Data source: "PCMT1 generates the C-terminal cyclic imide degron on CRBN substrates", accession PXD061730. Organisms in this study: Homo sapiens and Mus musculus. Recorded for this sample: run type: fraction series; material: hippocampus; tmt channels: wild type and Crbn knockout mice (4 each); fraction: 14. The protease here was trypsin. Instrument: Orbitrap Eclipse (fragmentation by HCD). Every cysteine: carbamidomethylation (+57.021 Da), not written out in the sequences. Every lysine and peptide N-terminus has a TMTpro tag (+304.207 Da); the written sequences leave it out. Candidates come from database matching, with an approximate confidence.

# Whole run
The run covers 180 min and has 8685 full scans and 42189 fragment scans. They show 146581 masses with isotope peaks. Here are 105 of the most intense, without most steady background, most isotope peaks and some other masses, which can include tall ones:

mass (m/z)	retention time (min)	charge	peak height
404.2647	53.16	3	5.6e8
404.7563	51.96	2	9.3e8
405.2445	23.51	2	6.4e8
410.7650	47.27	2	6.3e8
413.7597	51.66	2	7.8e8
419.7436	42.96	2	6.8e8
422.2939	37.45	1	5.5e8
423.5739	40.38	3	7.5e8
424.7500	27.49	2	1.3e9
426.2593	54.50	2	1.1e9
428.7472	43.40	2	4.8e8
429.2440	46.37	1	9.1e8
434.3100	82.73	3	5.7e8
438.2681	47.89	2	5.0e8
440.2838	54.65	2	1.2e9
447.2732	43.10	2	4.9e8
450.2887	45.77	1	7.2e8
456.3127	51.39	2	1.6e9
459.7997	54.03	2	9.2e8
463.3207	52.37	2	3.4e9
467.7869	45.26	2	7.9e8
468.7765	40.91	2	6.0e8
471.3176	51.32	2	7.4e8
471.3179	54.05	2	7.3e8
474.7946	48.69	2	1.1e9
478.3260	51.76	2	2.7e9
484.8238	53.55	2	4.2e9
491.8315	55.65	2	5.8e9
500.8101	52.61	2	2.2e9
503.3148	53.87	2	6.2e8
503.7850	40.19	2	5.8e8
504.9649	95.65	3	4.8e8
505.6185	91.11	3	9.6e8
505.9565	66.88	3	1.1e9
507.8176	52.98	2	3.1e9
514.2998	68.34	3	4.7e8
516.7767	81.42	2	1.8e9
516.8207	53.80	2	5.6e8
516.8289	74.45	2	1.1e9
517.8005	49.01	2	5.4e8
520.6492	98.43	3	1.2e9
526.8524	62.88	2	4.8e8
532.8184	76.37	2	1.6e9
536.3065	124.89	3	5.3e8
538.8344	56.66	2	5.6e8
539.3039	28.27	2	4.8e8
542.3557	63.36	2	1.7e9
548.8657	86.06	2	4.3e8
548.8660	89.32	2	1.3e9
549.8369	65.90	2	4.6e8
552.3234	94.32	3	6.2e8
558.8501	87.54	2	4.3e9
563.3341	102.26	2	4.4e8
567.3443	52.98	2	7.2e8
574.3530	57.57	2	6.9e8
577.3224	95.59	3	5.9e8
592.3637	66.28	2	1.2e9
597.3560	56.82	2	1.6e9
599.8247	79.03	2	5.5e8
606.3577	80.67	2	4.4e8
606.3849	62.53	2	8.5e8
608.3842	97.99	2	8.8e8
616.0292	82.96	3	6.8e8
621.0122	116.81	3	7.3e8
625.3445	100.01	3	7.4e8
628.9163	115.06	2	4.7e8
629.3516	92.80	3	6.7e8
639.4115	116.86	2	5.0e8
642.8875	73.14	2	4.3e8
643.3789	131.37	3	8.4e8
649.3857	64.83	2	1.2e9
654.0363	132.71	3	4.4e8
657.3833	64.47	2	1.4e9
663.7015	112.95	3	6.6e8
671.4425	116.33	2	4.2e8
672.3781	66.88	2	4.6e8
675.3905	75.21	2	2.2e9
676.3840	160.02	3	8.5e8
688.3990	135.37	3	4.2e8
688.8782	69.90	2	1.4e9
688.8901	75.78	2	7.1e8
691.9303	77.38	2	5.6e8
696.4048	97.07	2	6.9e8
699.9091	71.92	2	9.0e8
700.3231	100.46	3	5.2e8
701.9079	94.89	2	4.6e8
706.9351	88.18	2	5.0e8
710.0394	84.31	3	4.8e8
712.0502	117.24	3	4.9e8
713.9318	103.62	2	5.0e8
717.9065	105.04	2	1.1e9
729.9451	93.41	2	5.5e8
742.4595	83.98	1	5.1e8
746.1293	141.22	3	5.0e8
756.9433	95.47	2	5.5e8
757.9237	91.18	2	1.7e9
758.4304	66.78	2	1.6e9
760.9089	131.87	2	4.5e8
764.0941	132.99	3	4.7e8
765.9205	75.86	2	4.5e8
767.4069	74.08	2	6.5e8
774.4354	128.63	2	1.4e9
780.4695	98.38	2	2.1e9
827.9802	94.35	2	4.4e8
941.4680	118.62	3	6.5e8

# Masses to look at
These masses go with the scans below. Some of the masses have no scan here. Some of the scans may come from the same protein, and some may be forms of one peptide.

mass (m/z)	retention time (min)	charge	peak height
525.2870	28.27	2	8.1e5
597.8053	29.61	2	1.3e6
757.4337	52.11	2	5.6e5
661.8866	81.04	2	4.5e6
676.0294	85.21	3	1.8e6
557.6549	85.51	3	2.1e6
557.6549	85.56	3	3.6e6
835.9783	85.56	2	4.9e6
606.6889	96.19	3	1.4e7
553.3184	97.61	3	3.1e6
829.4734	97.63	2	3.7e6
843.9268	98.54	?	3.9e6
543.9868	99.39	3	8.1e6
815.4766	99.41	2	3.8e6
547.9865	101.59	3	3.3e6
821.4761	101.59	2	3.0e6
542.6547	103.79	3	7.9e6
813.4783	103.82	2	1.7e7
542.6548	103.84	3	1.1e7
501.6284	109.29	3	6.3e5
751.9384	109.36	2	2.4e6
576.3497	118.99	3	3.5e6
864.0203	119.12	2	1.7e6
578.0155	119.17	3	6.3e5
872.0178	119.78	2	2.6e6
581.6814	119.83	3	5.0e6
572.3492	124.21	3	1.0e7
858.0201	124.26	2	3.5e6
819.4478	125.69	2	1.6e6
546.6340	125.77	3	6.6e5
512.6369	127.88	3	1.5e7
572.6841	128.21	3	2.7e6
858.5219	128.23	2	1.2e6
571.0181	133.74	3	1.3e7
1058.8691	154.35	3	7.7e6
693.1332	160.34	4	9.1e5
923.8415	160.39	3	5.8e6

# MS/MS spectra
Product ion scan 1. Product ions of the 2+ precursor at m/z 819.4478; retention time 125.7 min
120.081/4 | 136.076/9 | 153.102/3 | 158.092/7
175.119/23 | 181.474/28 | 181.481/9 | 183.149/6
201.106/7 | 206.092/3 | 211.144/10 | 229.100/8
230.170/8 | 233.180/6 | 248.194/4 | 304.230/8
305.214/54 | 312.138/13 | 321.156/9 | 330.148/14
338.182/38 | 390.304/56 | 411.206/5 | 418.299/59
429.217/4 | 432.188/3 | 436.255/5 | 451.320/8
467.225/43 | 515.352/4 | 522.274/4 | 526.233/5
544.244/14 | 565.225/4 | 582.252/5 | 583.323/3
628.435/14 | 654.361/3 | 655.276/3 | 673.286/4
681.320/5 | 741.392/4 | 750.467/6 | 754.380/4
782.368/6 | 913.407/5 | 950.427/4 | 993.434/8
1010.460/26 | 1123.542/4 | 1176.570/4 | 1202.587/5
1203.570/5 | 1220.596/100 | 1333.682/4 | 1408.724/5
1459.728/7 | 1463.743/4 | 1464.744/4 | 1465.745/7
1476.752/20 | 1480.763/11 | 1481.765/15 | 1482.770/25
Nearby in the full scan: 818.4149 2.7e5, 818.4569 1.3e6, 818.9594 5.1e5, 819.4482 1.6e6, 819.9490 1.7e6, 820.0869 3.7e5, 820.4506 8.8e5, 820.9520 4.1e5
Proposed sequence: IPLPMTVDEYR 99%
Annotation: 175.119: y1 | 338.182: y2 | 467.225: y3 | 582.252: y4 | 681.320: y5 | 782.368: y6 | 913.407: y7 | 1010.460: y8 | 1123.542: y9 | 1220.596: y10 | 418.299: b1 | 515.352: b2 | 628.435: b3 | 158.092: y1-NH3 | 321.156: y2-NH3 | 565.225: y4-NH3 | 993.434: y8-NH3 | 1202.587: y10-H2O | 1203.570: y10-NH3 | 390.304: a1 | 183.149: int. PL-CO | 201.106: int. PM-CO | 211.144: int. PL | 229.100: int. PM | 312.138: int. PMT-H2O | 330.148: int. PMT | 429.217: int. PMTV | 544.244: int. PMTVD | 673.286: int. PMTVDE | 136.076: immonium Y | 305.214: tag ion

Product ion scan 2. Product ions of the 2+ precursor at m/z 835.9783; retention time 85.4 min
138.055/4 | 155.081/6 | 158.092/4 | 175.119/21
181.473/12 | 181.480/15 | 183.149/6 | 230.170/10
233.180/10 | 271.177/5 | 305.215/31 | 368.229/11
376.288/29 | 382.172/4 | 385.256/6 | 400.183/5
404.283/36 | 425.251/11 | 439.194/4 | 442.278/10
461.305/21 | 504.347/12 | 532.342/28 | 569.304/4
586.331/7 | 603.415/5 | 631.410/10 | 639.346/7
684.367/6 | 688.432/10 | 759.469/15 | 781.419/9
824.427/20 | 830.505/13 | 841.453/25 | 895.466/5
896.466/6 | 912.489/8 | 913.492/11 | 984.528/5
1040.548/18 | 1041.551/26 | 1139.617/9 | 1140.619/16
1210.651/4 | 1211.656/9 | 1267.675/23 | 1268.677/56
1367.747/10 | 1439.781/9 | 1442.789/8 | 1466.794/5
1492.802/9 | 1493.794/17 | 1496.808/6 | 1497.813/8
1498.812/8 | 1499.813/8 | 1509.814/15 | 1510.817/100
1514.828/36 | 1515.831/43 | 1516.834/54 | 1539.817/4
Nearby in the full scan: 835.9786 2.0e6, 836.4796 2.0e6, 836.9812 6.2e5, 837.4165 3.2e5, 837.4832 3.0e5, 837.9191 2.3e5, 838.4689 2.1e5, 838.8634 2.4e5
Proposed sequence: VGAVGAAPGTGSGPLR 99%
Annotation: 175.119: y1 | 385.256: y3 | 442.278: y4 | 586.331: y6 | 841.453: y9 | 912.489: y10 | 1040.548: y12 | 1139.617: y13 | 1210.651: y14 | 1267.675: y15 | 404.283: b1 | 461.305: b2 | 532.342: b3 | 631.410: b4 | 688.432: b5 | 759.469: b6 | 830.505: b7 | 158.092: y1-NH3 | 271.177: y2-NH3 | 368.229: y3-NH3 | 425.251: y4-NH3 | 569.304: y6-NH3 | 824.427: y9-NH3 | 895.466: y10-NH3 | 376.288: a1 | 504.347: a3 | 603.415: a4 | 155.081: int. PG | 400.183: int. PGTGS | 305.215: tag ion | 896.466: y10-NH3 isotope

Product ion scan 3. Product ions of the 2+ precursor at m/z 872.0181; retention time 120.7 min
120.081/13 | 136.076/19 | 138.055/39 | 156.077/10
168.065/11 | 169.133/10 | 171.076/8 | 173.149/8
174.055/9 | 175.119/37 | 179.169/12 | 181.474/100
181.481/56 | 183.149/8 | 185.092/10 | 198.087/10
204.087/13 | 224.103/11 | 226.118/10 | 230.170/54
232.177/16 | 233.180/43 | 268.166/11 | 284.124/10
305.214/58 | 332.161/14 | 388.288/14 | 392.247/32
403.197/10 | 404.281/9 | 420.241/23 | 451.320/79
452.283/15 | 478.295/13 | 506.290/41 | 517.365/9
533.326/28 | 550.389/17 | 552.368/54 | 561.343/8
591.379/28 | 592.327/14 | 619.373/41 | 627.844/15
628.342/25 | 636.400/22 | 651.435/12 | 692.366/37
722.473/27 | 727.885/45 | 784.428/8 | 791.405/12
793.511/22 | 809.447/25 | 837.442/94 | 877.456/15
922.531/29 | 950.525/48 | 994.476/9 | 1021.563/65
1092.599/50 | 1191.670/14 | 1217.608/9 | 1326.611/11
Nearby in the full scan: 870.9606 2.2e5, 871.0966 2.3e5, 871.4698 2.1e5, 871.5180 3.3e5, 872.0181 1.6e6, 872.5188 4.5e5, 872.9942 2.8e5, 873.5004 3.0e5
Proposed sequence: SNIW[Dioxidation]LAAVTK 90%
Annotation: 451.320: y1 | 552.368: y2 | 651.435: y3 | 722.473: y4 | 793.511: y5 | 392.247: b1 | 506.290: b2 | 619.373: b3 | 837.442: b4 | 950.525: b5 | 1021.563: b6 | 1092.599: b7 | 1191.670: b8 | 478.295: a2 | 591.379: a3 | 809.447: a4 | 922.531: a5 | 403.197: int. W[Dioxidation]LA | 305.214: tag ion

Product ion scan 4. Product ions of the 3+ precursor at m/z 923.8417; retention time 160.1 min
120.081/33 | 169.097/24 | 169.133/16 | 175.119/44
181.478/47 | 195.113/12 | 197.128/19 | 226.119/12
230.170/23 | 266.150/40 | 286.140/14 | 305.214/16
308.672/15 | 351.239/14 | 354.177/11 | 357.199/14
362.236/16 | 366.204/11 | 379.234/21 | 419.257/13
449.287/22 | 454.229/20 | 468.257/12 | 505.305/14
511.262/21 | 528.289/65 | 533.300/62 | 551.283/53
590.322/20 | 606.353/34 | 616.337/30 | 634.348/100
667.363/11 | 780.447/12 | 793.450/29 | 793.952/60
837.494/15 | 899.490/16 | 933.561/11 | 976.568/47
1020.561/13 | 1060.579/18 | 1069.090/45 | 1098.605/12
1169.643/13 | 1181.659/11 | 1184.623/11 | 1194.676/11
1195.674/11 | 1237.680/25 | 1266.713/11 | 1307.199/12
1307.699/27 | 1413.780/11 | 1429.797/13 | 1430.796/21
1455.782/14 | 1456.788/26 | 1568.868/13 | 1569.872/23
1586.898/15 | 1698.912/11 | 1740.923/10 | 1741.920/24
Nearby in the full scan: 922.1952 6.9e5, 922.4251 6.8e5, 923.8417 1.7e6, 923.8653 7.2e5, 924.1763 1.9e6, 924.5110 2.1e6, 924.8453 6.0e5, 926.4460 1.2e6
Proposed sequence: GGNTPPALGDLFAGGFPVLRPAGQR 90%
Annotation: 175.119: y1 | 528.289: y5 | 793.450: y15++ | 362.236: b1 | 419.257: b2 | 533.300: b3 | 634.348: b4 | 899.490: b7 | 1184.623: b10 | 511.262: y5-NH3 | 667.363: y6-NH3 | 780.447: y7-NH3 | 976.568: y9-NH3 | 1237.680: y12-NH3 | 1455.782: y14-NH3 | 1568.868: y15-NH3 | 1740.923: y17-NH3 | 616.337: b4-H2O | 505.305: a3 | 606.353: a4 | 169.097: int. PA | 169.133: int. PV-CO | 195.113: int. PP | 197.128: int. PV | 226.119: int. PAG | 266.150: int. PPA | 286.140: int. LGD | 354.177: int. PAGQ | 379.234: int. PPAL | 454.229: int. PALGD | 551.283: int. PPALGD | 120.081: immonium F | 305.214: tag ion | 1569.872: y15-NH3 isotope

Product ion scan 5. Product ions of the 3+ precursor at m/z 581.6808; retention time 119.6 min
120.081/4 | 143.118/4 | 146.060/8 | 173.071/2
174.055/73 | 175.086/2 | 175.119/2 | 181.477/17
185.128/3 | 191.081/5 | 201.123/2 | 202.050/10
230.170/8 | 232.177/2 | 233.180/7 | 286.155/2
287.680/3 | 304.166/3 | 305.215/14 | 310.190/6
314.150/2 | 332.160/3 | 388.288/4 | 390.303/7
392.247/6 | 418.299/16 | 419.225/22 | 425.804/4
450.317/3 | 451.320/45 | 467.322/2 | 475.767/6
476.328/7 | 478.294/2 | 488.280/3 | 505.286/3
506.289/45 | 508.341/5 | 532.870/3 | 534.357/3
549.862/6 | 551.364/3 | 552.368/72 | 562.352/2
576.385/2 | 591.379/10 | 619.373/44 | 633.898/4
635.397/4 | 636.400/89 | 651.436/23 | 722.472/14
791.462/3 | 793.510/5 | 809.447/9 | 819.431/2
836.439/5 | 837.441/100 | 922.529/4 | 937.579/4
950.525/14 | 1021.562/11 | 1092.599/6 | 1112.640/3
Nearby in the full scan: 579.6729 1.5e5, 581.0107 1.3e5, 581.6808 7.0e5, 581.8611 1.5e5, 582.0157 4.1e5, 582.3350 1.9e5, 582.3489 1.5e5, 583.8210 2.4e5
The same neutral mass as scan 3, at another charge. The peaks in common include scan 3's b5, b6, b7, y1, y2, y3, y4 and y5.
Proposed sequence: SNIW[Dioxidation]LAAVTK 90%
Annotation: 451.320: y1 | 552.368: y2 | 651.436: y3 | 722.472: y4 | 793.510: y5 | 392.247: b1 | 506.289: b2 | 619.373: b3 | 837.441: b4 | 950.525: b5 | 1021.562: b6 | 1092.599: b7 | 534.357: y2-H2O | 488.280: b2-H2O | 819.431: b4-H2O | 478.294: a2 | 591.379: a3 | 809.447: a4 | 922.529: a5 | 185.128: int. LA | 201.123: int. VT | 304.166: int. IW[Dioxidation]-CO | 332.160: int. IW[Dioxidation] | 305.215: tag ion

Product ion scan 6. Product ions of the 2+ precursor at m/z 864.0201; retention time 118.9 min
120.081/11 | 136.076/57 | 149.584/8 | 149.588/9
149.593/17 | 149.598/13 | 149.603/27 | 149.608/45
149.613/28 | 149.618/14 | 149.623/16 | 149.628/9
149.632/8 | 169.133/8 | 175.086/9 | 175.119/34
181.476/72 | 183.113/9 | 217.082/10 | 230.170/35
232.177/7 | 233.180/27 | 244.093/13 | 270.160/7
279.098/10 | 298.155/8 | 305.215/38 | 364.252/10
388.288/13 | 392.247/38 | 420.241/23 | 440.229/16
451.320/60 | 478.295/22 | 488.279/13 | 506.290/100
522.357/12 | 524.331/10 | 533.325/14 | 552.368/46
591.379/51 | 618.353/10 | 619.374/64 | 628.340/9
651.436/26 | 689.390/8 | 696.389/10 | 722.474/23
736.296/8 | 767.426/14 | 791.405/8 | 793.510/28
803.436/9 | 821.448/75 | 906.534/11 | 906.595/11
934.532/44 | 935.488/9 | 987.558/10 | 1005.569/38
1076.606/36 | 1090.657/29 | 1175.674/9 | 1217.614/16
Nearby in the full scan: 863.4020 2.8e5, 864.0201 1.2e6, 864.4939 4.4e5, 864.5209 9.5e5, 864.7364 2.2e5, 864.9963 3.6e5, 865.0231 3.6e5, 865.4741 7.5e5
Against scan 5, the neutral mass is about 15.99 Da lighter. Recurring here: that scan's b1, b2, b3, y1, y2, y3, y4 and y5. Moved by the same mass: scan 5's b4 to 821.448, b5 to 934.532, b6 to 1005.569, b7 to 1076.606.
Proposed sequence: SNIW[Oxidation]LAAVTK 90%
Annotation: 451.320: y1 | 552.368: y2 | 651.436: y3 | 722.474: y4 | 793.510: y5 | 906.595: y6 | 392.247: b1 | 506.290: b2 | 619.374: b3 | 821.448: b4 | 934.532: b5 | 1005.569: b6 | 1076.606: b7 | 1175.674: b8 | 1090.657: y7-H2O | 488.279: b2-H2O | 803.436: b4-H2O | 987.558: b6-H2O | 364.252: a1 | 478.295: a2 | 591.379: a3 | 906.534: a5 | 305.215: tag ion

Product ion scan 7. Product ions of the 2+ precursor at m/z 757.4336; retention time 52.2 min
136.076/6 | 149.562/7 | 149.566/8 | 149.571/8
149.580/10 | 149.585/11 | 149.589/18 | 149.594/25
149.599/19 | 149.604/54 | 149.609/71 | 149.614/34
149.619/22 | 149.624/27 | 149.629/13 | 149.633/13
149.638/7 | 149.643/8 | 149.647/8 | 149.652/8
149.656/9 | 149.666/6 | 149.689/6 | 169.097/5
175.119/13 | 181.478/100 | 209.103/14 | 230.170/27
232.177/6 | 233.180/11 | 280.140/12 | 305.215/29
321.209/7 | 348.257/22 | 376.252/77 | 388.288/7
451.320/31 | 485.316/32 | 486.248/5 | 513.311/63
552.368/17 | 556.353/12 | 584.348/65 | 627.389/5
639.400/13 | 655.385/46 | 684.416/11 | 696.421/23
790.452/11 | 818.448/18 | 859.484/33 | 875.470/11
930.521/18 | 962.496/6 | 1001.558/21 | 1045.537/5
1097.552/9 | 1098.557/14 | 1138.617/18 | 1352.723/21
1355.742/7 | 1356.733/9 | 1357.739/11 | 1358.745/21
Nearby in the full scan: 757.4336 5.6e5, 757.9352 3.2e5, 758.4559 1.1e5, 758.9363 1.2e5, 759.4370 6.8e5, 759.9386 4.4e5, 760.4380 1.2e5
Proposed sequence: AHAAYGSTK 99%
Annotation: 451.320: y1 | 552.368: y2 | 639.400: y3 | 696.421: y4 | 859.484: y5 | 930.521: y6 | 1001.558: y7 | 1138.617: y8 | 376.252: b1 | 513.311: b2 | 584.348: b3 | 655.385: b4 | 818.448: b5 | 875.470: b6 | 962.496: b7 | 1045.537: b8-H2O | 348.257: a1 | 485.316: a2 | 556.353: a3 | 627.389: a4 | 790.452: a5 | 209.103: int. HA | 280.140: int. HAA | 136.076: immonium Y | 305.215: tag ion

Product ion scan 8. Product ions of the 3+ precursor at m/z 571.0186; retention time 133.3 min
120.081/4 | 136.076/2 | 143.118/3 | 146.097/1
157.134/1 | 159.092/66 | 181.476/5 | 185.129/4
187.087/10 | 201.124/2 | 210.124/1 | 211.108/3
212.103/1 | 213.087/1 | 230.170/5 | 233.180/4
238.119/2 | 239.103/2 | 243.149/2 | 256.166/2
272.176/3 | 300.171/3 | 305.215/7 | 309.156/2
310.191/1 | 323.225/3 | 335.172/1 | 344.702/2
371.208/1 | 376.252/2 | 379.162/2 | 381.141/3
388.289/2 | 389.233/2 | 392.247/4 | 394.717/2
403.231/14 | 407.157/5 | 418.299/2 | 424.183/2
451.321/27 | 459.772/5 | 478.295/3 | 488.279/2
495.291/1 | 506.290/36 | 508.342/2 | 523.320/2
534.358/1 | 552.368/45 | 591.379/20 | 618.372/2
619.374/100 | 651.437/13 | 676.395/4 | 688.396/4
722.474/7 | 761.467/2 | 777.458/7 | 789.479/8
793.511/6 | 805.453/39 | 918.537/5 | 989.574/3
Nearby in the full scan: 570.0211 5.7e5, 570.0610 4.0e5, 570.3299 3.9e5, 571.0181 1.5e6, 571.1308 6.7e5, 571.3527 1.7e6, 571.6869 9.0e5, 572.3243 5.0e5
Against scan 6, the neutral mass is about 15.99 Da lighter. The peaks in common include that scan's b1, b2, b3, y1, y2, y3, y4 and y5. Moved by the same mass: scan 6's b4 to 805.453, b5 to 918.537, b6 to 989.574.
Proposed sequence: SNIWLAAVTK 99%
Annotation: 451.321: y1 | 552.368: y2 | 651.437: y3 | 722.474: y4 | 793.511: y5 | 392.247: b1 | 506.290: b2 | 619.374: b3 | 805.453: b4 | 918.537: b5 | 989.574: b6 | 534.358: y2-H2O | 488.279: b2-H2O | 478.295: a2 | 591.379: a3 | 777.458: a4 | 157.134: int. LA-CO | 185.129: int. LA | 201.124: int. VT | 256.166: int. LAA | 272.176: int. IW-CO | 300.171: int. IW | 371.208: int. WLA | 159.092: immonium W | 305.215: tag ion

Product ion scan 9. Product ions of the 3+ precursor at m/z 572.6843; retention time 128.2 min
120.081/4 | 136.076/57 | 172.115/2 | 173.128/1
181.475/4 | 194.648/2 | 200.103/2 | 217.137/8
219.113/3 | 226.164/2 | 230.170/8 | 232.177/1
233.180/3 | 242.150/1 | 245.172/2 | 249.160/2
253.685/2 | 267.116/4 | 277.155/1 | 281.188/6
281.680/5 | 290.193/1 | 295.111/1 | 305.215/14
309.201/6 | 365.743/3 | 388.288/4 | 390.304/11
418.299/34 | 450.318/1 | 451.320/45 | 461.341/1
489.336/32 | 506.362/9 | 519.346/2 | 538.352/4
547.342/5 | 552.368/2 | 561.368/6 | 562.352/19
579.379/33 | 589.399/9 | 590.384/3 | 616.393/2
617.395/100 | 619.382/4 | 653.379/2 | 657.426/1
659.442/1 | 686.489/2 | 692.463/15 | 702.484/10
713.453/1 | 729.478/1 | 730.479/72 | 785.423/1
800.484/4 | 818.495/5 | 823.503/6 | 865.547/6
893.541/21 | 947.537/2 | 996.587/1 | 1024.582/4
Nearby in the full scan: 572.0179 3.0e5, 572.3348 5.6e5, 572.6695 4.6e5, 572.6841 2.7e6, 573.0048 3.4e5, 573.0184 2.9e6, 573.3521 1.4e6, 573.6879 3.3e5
Proposed sequence: IAQLYMIQK 99%
Annotation: 451.320: y1 | 226.164: y1++ | 579.379: y2 | 290.193: y2++ | 692.463: y3 | 823.503: y4 | 418.299: b1 | 489.336: b2 | 617.395: b3 | 730.479: b4 | 893.541: b5 | 1024.582: b6 | 561.368: y2-H2O | 562.352: y2-NH3 | 281.680: y2-NH3++ | 713.453: b4-NH3 | 390.304: a1 | 461.341: a2 | 589.399: a3 | 702.484: a4 | 865.547: a5 | 996.587: a6 | 200.103: int. AQ | 242.150: int. QL | 249.160: int. LY-CO | 267.116: int. YM-CO | 277.155: int. LY | 295.111: int. YM | 136.076: immonium Y | 305.215: tag ion

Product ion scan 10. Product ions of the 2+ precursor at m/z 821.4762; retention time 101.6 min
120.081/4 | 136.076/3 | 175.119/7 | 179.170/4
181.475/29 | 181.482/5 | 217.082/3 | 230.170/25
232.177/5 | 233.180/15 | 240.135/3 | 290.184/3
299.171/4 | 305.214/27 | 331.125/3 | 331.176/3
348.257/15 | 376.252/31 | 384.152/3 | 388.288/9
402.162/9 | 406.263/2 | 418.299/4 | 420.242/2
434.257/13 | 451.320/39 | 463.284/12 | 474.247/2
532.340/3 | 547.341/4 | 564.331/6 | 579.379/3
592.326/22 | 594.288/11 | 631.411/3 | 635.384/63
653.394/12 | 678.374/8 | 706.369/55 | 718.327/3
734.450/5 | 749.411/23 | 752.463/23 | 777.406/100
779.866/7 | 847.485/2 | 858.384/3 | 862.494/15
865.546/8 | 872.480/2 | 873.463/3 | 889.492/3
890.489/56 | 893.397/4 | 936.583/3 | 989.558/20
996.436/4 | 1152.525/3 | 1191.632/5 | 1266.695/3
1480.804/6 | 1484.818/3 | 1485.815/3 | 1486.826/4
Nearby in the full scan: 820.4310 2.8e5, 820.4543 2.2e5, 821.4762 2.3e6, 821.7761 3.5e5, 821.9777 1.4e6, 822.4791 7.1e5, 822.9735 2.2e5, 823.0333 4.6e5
Proposed sequence: ASENAIVW[Oxidation]K 90%
Annotation: 451.320: y1 | 653.394: y2 | 752.463: y3 | 865.546: y4 | 936.583: y5 | 1266.695: y8 | 376.252: b1 | 463.284: b2 | 592.326: b3 | 706.369: b4 | 777.406: b5 | 890.489: b6 | 989.558: b7 | 1191.632: b8 | 635.384: y2-H2O | 734.450: y3-H2O | 872.480: b6-H2O | 873.463: b6-NH3 | 348.257: a1 | 564.331: a3 | 678.374: a4 | 749.411: a5 | 862.494: a6 | 217.082: int. SE | 299.171: int. NAI | 331.125: int. SEN | 402.162: int. SENA | 305.214: tag ion

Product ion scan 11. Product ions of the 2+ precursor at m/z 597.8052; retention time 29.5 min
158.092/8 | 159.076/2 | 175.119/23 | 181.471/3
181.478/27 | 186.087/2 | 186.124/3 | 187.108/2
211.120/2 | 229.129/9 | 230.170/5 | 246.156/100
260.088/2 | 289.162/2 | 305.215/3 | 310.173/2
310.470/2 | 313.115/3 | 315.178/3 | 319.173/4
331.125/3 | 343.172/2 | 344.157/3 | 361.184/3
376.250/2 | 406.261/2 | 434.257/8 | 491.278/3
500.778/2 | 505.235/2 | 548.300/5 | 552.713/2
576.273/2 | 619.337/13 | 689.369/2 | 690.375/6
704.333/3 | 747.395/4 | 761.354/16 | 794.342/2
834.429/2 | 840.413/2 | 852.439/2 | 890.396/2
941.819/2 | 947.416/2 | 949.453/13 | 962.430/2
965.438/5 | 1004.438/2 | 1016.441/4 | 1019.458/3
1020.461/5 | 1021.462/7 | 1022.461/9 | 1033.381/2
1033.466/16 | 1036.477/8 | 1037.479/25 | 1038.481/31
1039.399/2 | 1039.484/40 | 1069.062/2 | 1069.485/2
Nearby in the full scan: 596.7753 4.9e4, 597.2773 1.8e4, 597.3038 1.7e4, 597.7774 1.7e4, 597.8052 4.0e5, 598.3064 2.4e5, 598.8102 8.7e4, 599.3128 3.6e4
Proposed sequence: EGGAAGSN[Deamidated]AR 99%
Annotation: 175.119: y1 | 246.156: y2 | 361.184: y3 | 505.235: y5 | 576.273: y6 | 704.333: y8 | 761.354: y9 | 434.257: b1 | 491.278: b2 | 548.300: b3 | 619.337: b4 | 690.375: b5 | 747.395: b6 | 834.429: b7 | 949.453: b8 | 158.092: y1-NH3 | 229.129: y2-NH3 | 343.172: y3-H2O | 344.157: y3-NH3 | 406.261: a1 | 186.087: int. GGA | 260.088: int. GSN[Deamidated] | 331.125: int. AGSN[Deamidated] | 305.215: tag ion

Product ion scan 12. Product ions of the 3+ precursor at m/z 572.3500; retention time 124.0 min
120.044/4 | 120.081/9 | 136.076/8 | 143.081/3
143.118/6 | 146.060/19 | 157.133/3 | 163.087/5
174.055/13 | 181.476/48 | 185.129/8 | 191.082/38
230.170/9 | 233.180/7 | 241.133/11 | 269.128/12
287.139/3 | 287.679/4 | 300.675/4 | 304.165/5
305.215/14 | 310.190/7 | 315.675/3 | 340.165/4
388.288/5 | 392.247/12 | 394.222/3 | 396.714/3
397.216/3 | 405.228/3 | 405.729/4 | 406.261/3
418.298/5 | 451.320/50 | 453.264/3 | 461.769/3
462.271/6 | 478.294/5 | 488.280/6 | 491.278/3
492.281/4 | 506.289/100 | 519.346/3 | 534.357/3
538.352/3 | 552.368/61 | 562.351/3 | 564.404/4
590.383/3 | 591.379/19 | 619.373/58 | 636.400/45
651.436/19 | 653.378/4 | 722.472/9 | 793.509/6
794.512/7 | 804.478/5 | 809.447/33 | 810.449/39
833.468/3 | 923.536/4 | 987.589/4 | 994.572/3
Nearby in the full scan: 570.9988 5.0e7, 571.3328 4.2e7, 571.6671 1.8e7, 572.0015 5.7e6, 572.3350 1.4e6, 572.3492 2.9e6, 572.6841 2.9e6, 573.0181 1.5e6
Compared with scan 8, this peptide measures about 3.99 Da heavier. Shared peaks include scan 8's b1, b2, b3, y1, y2, y3, y4 and y5. Moved by the same mass: that scan's b4 to 809.447.
Proposed sequence: SNIW[Trp->Kynurenin]LAAVTK 90%
Annotation: 451.320: y1 | 552.368: y2 | 651.436: y3 | 722.472: y4 | 793.509: y5 | 392.247: b1 | 506.289: b2 | 619.373: b3 | 809.447: b4 | 534.357: y2-H2O | 488.280: b2-H2O | 478.294: a2 | 591.379: a3 | 143.081: int. AA | 157.133: int. LA-CO | 185.129: int. LA | 304.165: int. IW[Trp->Kynurenin] | 305.215: tag ion

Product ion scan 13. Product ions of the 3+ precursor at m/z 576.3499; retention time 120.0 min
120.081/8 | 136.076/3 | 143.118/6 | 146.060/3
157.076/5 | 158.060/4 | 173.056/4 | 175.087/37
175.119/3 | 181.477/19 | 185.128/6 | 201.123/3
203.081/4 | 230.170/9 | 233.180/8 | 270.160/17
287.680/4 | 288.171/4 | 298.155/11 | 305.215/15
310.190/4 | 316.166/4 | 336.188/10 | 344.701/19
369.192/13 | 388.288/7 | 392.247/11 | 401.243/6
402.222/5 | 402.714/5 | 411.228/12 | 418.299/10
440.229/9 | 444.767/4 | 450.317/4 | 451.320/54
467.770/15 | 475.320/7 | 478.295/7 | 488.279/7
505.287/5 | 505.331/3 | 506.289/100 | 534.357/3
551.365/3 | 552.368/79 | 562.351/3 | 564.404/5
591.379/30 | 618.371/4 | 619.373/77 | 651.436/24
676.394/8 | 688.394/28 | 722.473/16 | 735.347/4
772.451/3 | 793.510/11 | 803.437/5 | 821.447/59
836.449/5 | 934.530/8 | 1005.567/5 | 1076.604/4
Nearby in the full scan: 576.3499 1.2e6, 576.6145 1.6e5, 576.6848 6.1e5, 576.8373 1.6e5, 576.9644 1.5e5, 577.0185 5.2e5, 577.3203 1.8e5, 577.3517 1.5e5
Same neutral mass as scan 6, in a different charge state. The peaks in common include that scan's b5, b6, b7, y1, y2, y3, y4 and y5.
Proposed sequence: SNIW[Oxidation]LAAVTK 90%
Annotation: 451.320: y1 | 552.368: y2 | 651.436: y3 | 722.473: y4 | 793.510: y5 | 392.247: b1 | 506.289: b2 | 619.373: b3 | 821.447: b4 | 934.530: b5 | 1005.567: b6 | 1076.604: b7 | 534.357: y2-H2O | 488.279: b2-H2O | 803.437: b4-H2O | 478.295: a2 | 591.379: a3 | 185.128: int. LA | 201.123: int. VT | 288.171: int. IW[Oxidation]-CO | 316.166: int. IW[Oxidation] | 305.215: tag ion

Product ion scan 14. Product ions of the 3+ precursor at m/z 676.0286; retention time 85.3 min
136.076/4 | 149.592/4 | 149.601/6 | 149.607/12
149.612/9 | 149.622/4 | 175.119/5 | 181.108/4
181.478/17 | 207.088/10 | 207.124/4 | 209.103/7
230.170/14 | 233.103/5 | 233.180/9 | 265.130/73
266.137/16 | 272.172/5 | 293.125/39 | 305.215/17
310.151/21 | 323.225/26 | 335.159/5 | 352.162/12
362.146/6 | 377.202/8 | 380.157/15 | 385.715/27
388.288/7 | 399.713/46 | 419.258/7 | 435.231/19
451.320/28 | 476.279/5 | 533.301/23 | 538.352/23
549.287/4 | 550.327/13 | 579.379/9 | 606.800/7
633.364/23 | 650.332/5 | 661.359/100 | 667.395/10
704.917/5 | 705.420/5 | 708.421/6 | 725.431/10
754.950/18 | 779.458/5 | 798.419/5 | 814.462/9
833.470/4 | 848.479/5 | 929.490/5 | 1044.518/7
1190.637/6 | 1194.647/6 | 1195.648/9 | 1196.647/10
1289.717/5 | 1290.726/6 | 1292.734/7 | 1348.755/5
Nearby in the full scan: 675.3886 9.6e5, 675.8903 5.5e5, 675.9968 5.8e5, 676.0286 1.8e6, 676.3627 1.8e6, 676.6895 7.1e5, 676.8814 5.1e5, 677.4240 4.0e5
Proposed sequence: NGGQHAIDDFESK 90%
Annotation: 451.320: y1 | 538.352: y2 | 667.395: y3 | 814.462: y4 | 929.490: y5 | 1044.518: y6 | 419.258: b1 | 476.279: b2 | 533.301: b3 | 661.359: b4 | 798.419: b5 | 399.713: b5++ | 435.231: b6++ | 549.287: b8++ | 606.800: b9++ | 633.364: a4 | 305.215: tag ion

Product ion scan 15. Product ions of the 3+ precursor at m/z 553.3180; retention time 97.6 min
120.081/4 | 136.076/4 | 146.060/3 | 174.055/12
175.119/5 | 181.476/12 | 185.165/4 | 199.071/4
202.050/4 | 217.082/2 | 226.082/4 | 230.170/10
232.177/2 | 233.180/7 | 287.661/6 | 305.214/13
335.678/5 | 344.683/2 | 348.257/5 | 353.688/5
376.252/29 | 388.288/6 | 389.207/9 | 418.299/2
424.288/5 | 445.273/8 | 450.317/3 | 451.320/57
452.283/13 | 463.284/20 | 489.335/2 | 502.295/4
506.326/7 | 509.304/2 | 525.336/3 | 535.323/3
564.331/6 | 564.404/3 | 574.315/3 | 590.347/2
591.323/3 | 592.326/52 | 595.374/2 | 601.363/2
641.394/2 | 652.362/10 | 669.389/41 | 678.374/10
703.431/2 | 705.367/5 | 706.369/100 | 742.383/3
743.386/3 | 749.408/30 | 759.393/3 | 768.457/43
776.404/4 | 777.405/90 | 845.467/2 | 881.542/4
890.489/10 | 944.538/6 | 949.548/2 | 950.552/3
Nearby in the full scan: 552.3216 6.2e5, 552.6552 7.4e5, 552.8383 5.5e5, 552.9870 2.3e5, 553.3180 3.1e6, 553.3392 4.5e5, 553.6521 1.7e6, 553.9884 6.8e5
Against scan 10, the neutral mass is about 15.99 Da heavier. Shared peaks include that scan's b1, b2, b3, b4, b5, b6 and y1. Shifted by that mass: that scan's y2 to 669.389, y3 to 768.457, y4 to 881.542.
Proposed sequence: ASENAIVW[Dioxidation]K 90%
Annotation: 451.320: y1 | 669.389: y2 | 768.457: y3 | 881.542: y4 | 376.252: b1 | 463.284: b2 | 592.326: b3 | 706.369: b4 | 777.405: b5 | 890.489: b6 | 652.362: y2-NH3 | 445.273: b2-H2O | 574.315: b3-H2O | 759.393: b5-H2O | 348.257: a1 | 564.331: a3 | 678.374: a4 | 749.408: a5 | 199.071: int. SE-H2O | 217.082: int. SE | 305.214: tag ion

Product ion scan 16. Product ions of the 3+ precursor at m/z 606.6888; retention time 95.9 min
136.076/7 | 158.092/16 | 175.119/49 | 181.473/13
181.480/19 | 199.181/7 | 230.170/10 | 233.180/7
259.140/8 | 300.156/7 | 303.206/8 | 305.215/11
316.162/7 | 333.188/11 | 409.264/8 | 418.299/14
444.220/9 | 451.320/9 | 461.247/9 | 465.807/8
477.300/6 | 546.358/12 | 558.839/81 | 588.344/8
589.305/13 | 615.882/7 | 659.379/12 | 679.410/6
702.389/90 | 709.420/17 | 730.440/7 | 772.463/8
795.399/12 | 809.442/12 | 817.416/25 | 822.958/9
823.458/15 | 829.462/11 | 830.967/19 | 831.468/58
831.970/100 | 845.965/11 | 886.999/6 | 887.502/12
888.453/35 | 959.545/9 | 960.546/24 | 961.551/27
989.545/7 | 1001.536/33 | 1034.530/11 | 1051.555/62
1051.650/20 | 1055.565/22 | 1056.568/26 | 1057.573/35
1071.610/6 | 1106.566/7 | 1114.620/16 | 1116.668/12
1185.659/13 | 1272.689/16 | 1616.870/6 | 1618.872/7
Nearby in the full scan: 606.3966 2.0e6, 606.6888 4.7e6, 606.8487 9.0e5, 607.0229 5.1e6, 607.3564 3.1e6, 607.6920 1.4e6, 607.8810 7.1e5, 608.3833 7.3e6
Proposed sequence: GR[Dimethyl]SALLADIQQGTR 85%
Annotation: 175.119: y1 | 333.188: y3 | 461.247: y4 | 589.305: y5 | 702.389: y6 | 817.416: y7 | 888.453: y8 | 1001.536: y9 | 1114.620: y10 | 1185.659: y11 | 1272.689: y12 | 409.264: b5++ | 465.807: b6++ | 1116.668: b8 | 558.839: b8++ | 679.410: b10++ | 158.092: y1-NH3 | 259.140: y2-NH3 | 316.162: y3-NH3 | 444.220: y4-NH3 | 300.156: int. LAD | 305.215: tag ion

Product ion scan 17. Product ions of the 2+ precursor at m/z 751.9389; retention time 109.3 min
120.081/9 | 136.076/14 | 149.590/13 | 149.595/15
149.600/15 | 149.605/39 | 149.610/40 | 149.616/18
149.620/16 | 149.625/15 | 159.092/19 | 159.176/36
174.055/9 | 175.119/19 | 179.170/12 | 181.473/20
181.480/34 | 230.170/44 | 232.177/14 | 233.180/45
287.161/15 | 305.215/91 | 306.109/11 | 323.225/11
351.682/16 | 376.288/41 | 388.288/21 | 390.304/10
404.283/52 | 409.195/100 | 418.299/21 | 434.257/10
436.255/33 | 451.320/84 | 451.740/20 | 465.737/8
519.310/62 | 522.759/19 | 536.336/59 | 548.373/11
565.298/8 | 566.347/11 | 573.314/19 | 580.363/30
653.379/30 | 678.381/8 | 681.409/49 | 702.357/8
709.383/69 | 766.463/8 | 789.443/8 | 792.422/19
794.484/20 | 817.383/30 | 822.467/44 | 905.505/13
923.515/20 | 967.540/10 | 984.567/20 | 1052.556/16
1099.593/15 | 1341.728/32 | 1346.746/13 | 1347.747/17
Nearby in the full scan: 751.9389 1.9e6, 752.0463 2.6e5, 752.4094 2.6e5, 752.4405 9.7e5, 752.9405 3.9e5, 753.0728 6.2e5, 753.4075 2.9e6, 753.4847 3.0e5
Proposed sequence: VDW[Trp->Kynurenin]LTEK 90%
Annotation: 451.320: y1 | 580.363: y2 | 681.409: y3 | 984.567: y5 | 1099.593: y6 | 404.283: b1 | 519.310: b2 | 709.383: b3 | 822.467: b4 | 923.515: b5 | 1052.556: b6 | 967.540: y5-NH3 | 905.505: b5-H2O | 376.288: a1 | 159.092: immonium W | 305.215: tag ion

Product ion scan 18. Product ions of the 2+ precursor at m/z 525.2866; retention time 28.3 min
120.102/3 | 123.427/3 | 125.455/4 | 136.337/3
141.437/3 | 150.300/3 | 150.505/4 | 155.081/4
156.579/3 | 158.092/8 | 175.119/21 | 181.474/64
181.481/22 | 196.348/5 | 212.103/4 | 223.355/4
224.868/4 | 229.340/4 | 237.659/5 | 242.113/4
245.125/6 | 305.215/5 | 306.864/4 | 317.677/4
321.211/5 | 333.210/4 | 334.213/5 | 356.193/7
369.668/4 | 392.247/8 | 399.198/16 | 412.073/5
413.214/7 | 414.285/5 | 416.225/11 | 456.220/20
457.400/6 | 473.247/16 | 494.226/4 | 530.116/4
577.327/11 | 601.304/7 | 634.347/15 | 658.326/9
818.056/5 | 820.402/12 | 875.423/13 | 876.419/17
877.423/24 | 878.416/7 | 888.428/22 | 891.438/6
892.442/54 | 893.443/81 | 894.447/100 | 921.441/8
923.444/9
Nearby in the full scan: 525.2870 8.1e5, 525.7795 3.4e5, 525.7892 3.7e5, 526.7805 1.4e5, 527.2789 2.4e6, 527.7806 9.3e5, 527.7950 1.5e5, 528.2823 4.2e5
Proposed sequence: SGQGPGSR 98%
Annotation: 175.119: y1 | 416.225: y4 | 473.247: y5 | 601.304: y6 | 658.326: y7 | 392.247: b1 | 577.327: b3 | 634.347: b4 | 158.092: y1-NH3 | 245.125: y2-NH3 | 399.198: y4-NH3 | 456.220: y5-NH3 | 212.103: int. GPG | 242.113: int. PGS | 305.215: tag ion

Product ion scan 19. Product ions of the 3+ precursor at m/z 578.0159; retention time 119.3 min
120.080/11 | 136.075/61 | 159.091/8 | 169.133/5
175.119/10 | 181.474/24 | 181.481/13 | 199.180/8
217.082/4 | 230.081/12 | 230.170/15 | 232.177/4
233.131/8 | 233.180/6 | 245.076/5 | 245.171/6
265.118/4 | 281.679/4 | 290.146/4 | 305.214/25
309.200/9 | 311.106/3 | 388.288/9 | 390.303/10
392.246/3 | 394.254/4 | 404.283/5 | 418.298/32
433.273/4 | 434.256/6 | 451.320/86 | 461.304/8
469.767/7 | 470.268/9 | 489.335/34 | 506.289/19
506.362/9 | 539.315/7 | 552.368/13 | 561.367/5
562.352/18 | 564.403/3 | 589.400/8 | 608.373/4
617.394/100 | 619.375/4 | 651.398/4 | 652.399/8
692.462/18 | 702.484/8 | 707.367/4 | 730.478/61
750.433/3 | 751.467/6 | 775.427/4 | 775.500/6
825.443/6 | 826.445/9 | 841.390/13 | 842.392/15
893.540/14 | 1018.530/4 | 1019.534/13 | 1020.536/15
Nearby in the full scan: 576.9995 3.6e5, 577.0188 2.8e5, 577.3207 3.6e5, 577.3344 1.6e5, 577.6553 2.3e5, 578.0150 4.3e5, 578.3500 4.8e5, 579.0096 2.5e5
Against scan 9, this peptide measures about 15.99 Da heavier. Recurring here: that scan's b1, b2, b3, b4, b5, y1 and y3.
Proposed sequence: IAQLYM[Oxidation]IQK 99%
Annotation: 451.320: y1 | 692.462: y3 | 418.298: b1 | 489.335: b2 | 617.394: b3 | 730.478: b4 | 893.540: b5 | 561.367: y2-H2O | 562.352: y2-NH3 | 281.679: y2-NH3++ | 775.500: y4-CH4SO | 390.303: a1 | 589.400: a3 | 702.484: a4 | 311.106: int. YM[Oxidation] | 136.075: immonium Y | 305.214: tag ion

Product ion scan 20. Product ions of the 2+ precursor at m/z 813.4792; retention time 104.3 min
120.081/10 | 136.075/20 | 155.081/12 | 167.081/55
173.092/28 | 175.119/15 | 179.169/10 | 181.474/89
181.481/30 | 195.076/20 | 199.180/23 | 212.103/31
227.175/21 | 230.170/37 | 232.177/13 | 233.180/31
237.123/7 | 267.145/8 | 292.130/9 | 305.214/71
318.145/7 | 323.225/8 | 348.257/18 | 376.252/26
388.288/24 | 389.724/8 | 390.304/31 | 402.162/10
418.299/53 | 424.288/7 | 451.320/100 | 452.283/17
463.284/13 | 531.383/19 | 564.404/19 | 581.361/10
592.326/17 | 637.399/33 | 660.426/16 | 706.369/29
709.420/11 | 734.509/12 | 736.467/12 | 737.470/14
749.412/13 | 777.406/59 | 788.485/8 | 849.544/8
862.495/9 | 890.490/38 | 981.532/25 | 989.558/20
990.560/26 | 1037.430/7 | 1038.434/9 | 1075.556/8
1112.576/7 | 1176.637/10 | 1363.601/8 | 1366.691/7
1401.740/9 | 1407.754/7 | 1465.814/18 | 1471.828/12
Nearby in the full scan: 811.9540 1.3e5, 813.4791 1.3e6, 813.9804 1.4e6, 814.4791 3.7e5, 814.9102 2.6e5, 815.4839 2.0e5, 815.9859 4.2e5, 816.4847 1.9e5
Relative to scan 10, the neutral mass is about 15.99 Da lighter. The peaks in common include that scan's b1, b2, b3, b4, b5, b6, b7 and y1. Shifted by that mass: scan 10's y2 to 637.399, y3 to 736.467, y4 to 849.544.
Proposed sequence: ASENAIVWK 99%
Annotation: 451.320: y1 | 637.399: y2 | 736.467: y3 | 849.544: y4 | 376.252: b1 | 463.284: b2 | 592.326: b3 | 706.369: b4 | 777.406: b5 | 890.490: b6 | 989.558: b7 | 452.283: y5-NH3++ | 348.257: a1 | 749.412: a5 | 862.495: a6 | 402.162: int. SENA | 305.214: tag ion

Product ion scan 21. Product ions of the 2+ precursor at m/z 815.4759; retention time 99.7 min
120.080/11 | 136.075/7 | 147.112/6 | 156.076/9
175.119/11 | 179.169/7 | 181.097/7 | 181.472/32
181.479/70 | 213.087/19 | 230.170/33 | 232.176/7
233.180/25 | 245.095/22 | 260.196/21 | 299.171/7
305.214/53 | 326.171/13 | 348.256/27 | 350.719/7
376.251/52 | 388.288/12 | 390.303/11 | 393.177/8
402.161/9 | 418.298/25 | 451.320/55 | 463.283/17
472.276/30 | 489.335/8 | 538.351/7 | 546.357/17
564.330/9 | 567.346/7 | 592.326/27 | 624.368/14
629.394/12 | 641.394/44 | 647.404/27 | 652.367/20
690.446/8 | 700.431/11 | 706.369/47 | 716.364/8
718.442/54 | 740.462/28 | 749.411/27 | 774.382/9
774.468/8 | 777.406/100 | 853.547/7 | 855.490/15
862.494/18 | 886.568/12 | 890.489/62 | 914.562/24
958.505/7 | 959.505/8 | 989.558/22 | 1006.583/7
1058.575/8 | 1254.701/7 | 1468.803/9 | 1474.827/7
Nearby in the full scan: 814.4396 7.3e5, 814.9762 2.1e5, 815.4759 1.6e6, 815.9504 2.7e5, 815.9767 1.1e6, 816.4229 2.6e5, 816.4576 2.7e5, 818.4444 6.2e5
Compared with scan 20, the neutral mass is about 3.99 Da heavier. Recurring here: that scan's b1, b2, b3, b4, b5, b6, b7 and y1. Shifted by that mass: scan 20's y2 to 641.394, y3 to 740.462, y4 to 853.547.
Proposed sequence: ASENAIVW[Trp->Kynurenin]K 90%
Annotation: 451.320: y1 | 641.394: y2 | 740.462: y3 | 853.547: y4 | 1254.701: y8 | 376.251: b1 | 463.283: b2 | 592.326: b3 | 706.369: b4 | 777.406: b5 | 890.489: b6 | 989.558: b7 | 624.368: y2-NH3 | 348.256: a1 | 564.330: a3 | 749.411: a5 | 862.494: a6 | 299.171: int. NAI | 402.161: int. SENA | 305.214: tag ion

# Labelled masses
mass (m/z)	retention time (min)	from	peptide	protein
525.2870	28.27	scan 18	SGQGPGSR	Wipf3
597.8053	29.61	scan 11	EGGAAGSN[Deamidated]AR	Wipf3
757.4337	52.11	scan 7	AHAAYGSTK	Pitpnm2
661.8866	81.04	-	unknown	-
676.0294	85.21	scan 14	NGGQHAIDDFESK	Wipf3
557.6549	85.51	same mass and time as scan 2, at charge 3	VGAVGAAPGTGSGPLR	Hectd3
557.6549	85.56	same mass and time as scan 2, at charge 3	VGAVGAAPGTGSGPLR	Hectd3
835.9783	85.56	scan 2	VGAVGAAPGTGSGPLR	Hectd3
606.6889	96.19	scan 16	GR[Dimethyl]SALLADIQQGTR	Wipf3
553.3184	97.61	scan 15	ASENAIVW[Dioxidation]K	Ap2m1
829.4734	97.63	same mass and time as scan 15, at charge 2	ASENAIVW[Dioxidation]K	Ap2m1
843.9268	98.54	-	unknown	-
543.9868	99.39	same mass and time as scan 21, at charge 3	ASENAIVW[Trp->Kynurenin]K	Ap2m1
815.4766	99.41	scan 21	ASENAIVW[Trp->Kynurenin]K	Ap2m1
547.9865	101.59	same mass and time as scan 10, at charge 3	ASENAIVW[Oxidation]K	Ap2m1
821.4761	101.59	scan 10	ASENAIVW[Oxidation]K	Ap2m1
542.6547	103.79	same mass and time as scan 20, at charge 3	ASENAIVWK	Ap2m1
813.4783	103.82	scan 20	ASENAIVWK	Ap2m1
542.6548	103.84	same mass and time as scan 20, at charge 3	ASENAIVWK	Ap2m1
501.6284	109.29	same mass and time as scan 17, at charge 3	VDW[Trp->Kynurenin]LTEK	Eif4a2 (or a close relative)
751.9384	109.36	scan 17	VDW[Trp->Kynurenin]LTEK	Eif4a2 (or a close relative)
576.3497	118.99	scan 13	SNIW[Oxidation]LAAVTK	Ap2m1
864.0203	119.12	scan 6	SNIW[Oxidation]LAAVTK	Ap2m1
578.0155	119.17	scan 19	IAQLYM[Oxidation]IQK	Pitpnm2
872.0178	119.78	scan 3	SNIW[Dioxidation]LAAVTK	Ap2m1
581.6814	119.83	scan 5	SNIW[Dioxidation]LAAVTK	Ap2m1
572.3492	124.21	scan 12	SNIW[Trp->Kynurenin]LAAVTK	Ap2m1
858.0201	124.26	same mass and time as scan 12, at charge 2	SNIW[Trp->Kynurenin]LAAVTK	Ap2m1
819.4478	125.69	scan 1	IPLPMTVDEYR	Pitpnm2
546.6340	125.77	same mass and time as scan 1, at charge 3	IPLPMTVDEYR	Pitpnm2
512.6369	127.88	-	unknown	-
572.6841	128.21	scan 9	IAQLYMIQK	Pitpnm2
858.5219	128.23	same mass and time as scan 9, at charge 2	IAQLYMIQK	Pitpnm2
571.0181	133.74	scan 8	SNIWLAAVTK	Ap2m1
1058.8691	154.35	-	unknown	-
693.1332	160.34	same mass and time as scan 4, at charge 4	GGNTPPALGDLFAGGFPVLRPAGQR	Wipf3
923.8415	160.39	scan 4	GGNTPPALGDLFAGGFPVLRPAGQR	Wipf3

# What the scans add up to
- Scans 1, 7, 9 and 19: 3 peptides of Membrane-associated phosphatidylinositol transfer protein 2 (Pitpnm2, Q6ZPQ6). These scans cover residues 8-27 and 1190-1198 of its 1335 residues.
- Scans 3, 5, 6, 8, 10, 12, 13, 15, 20 and 21: 2 peptides of AP-2 complex subunit mu (Ap2m1, P84091). These scans cover residues 61-70 and 346-354 of its 435 residues.
- Scans 4, 11, 14, 16 and 18: 5 peptides of WAS/WASL-interacting protein family member 3 (Wipf3, P0C7L0). These scans cover residues 56-69, 93-127, 134-141 and 410-422 of its 485 residues.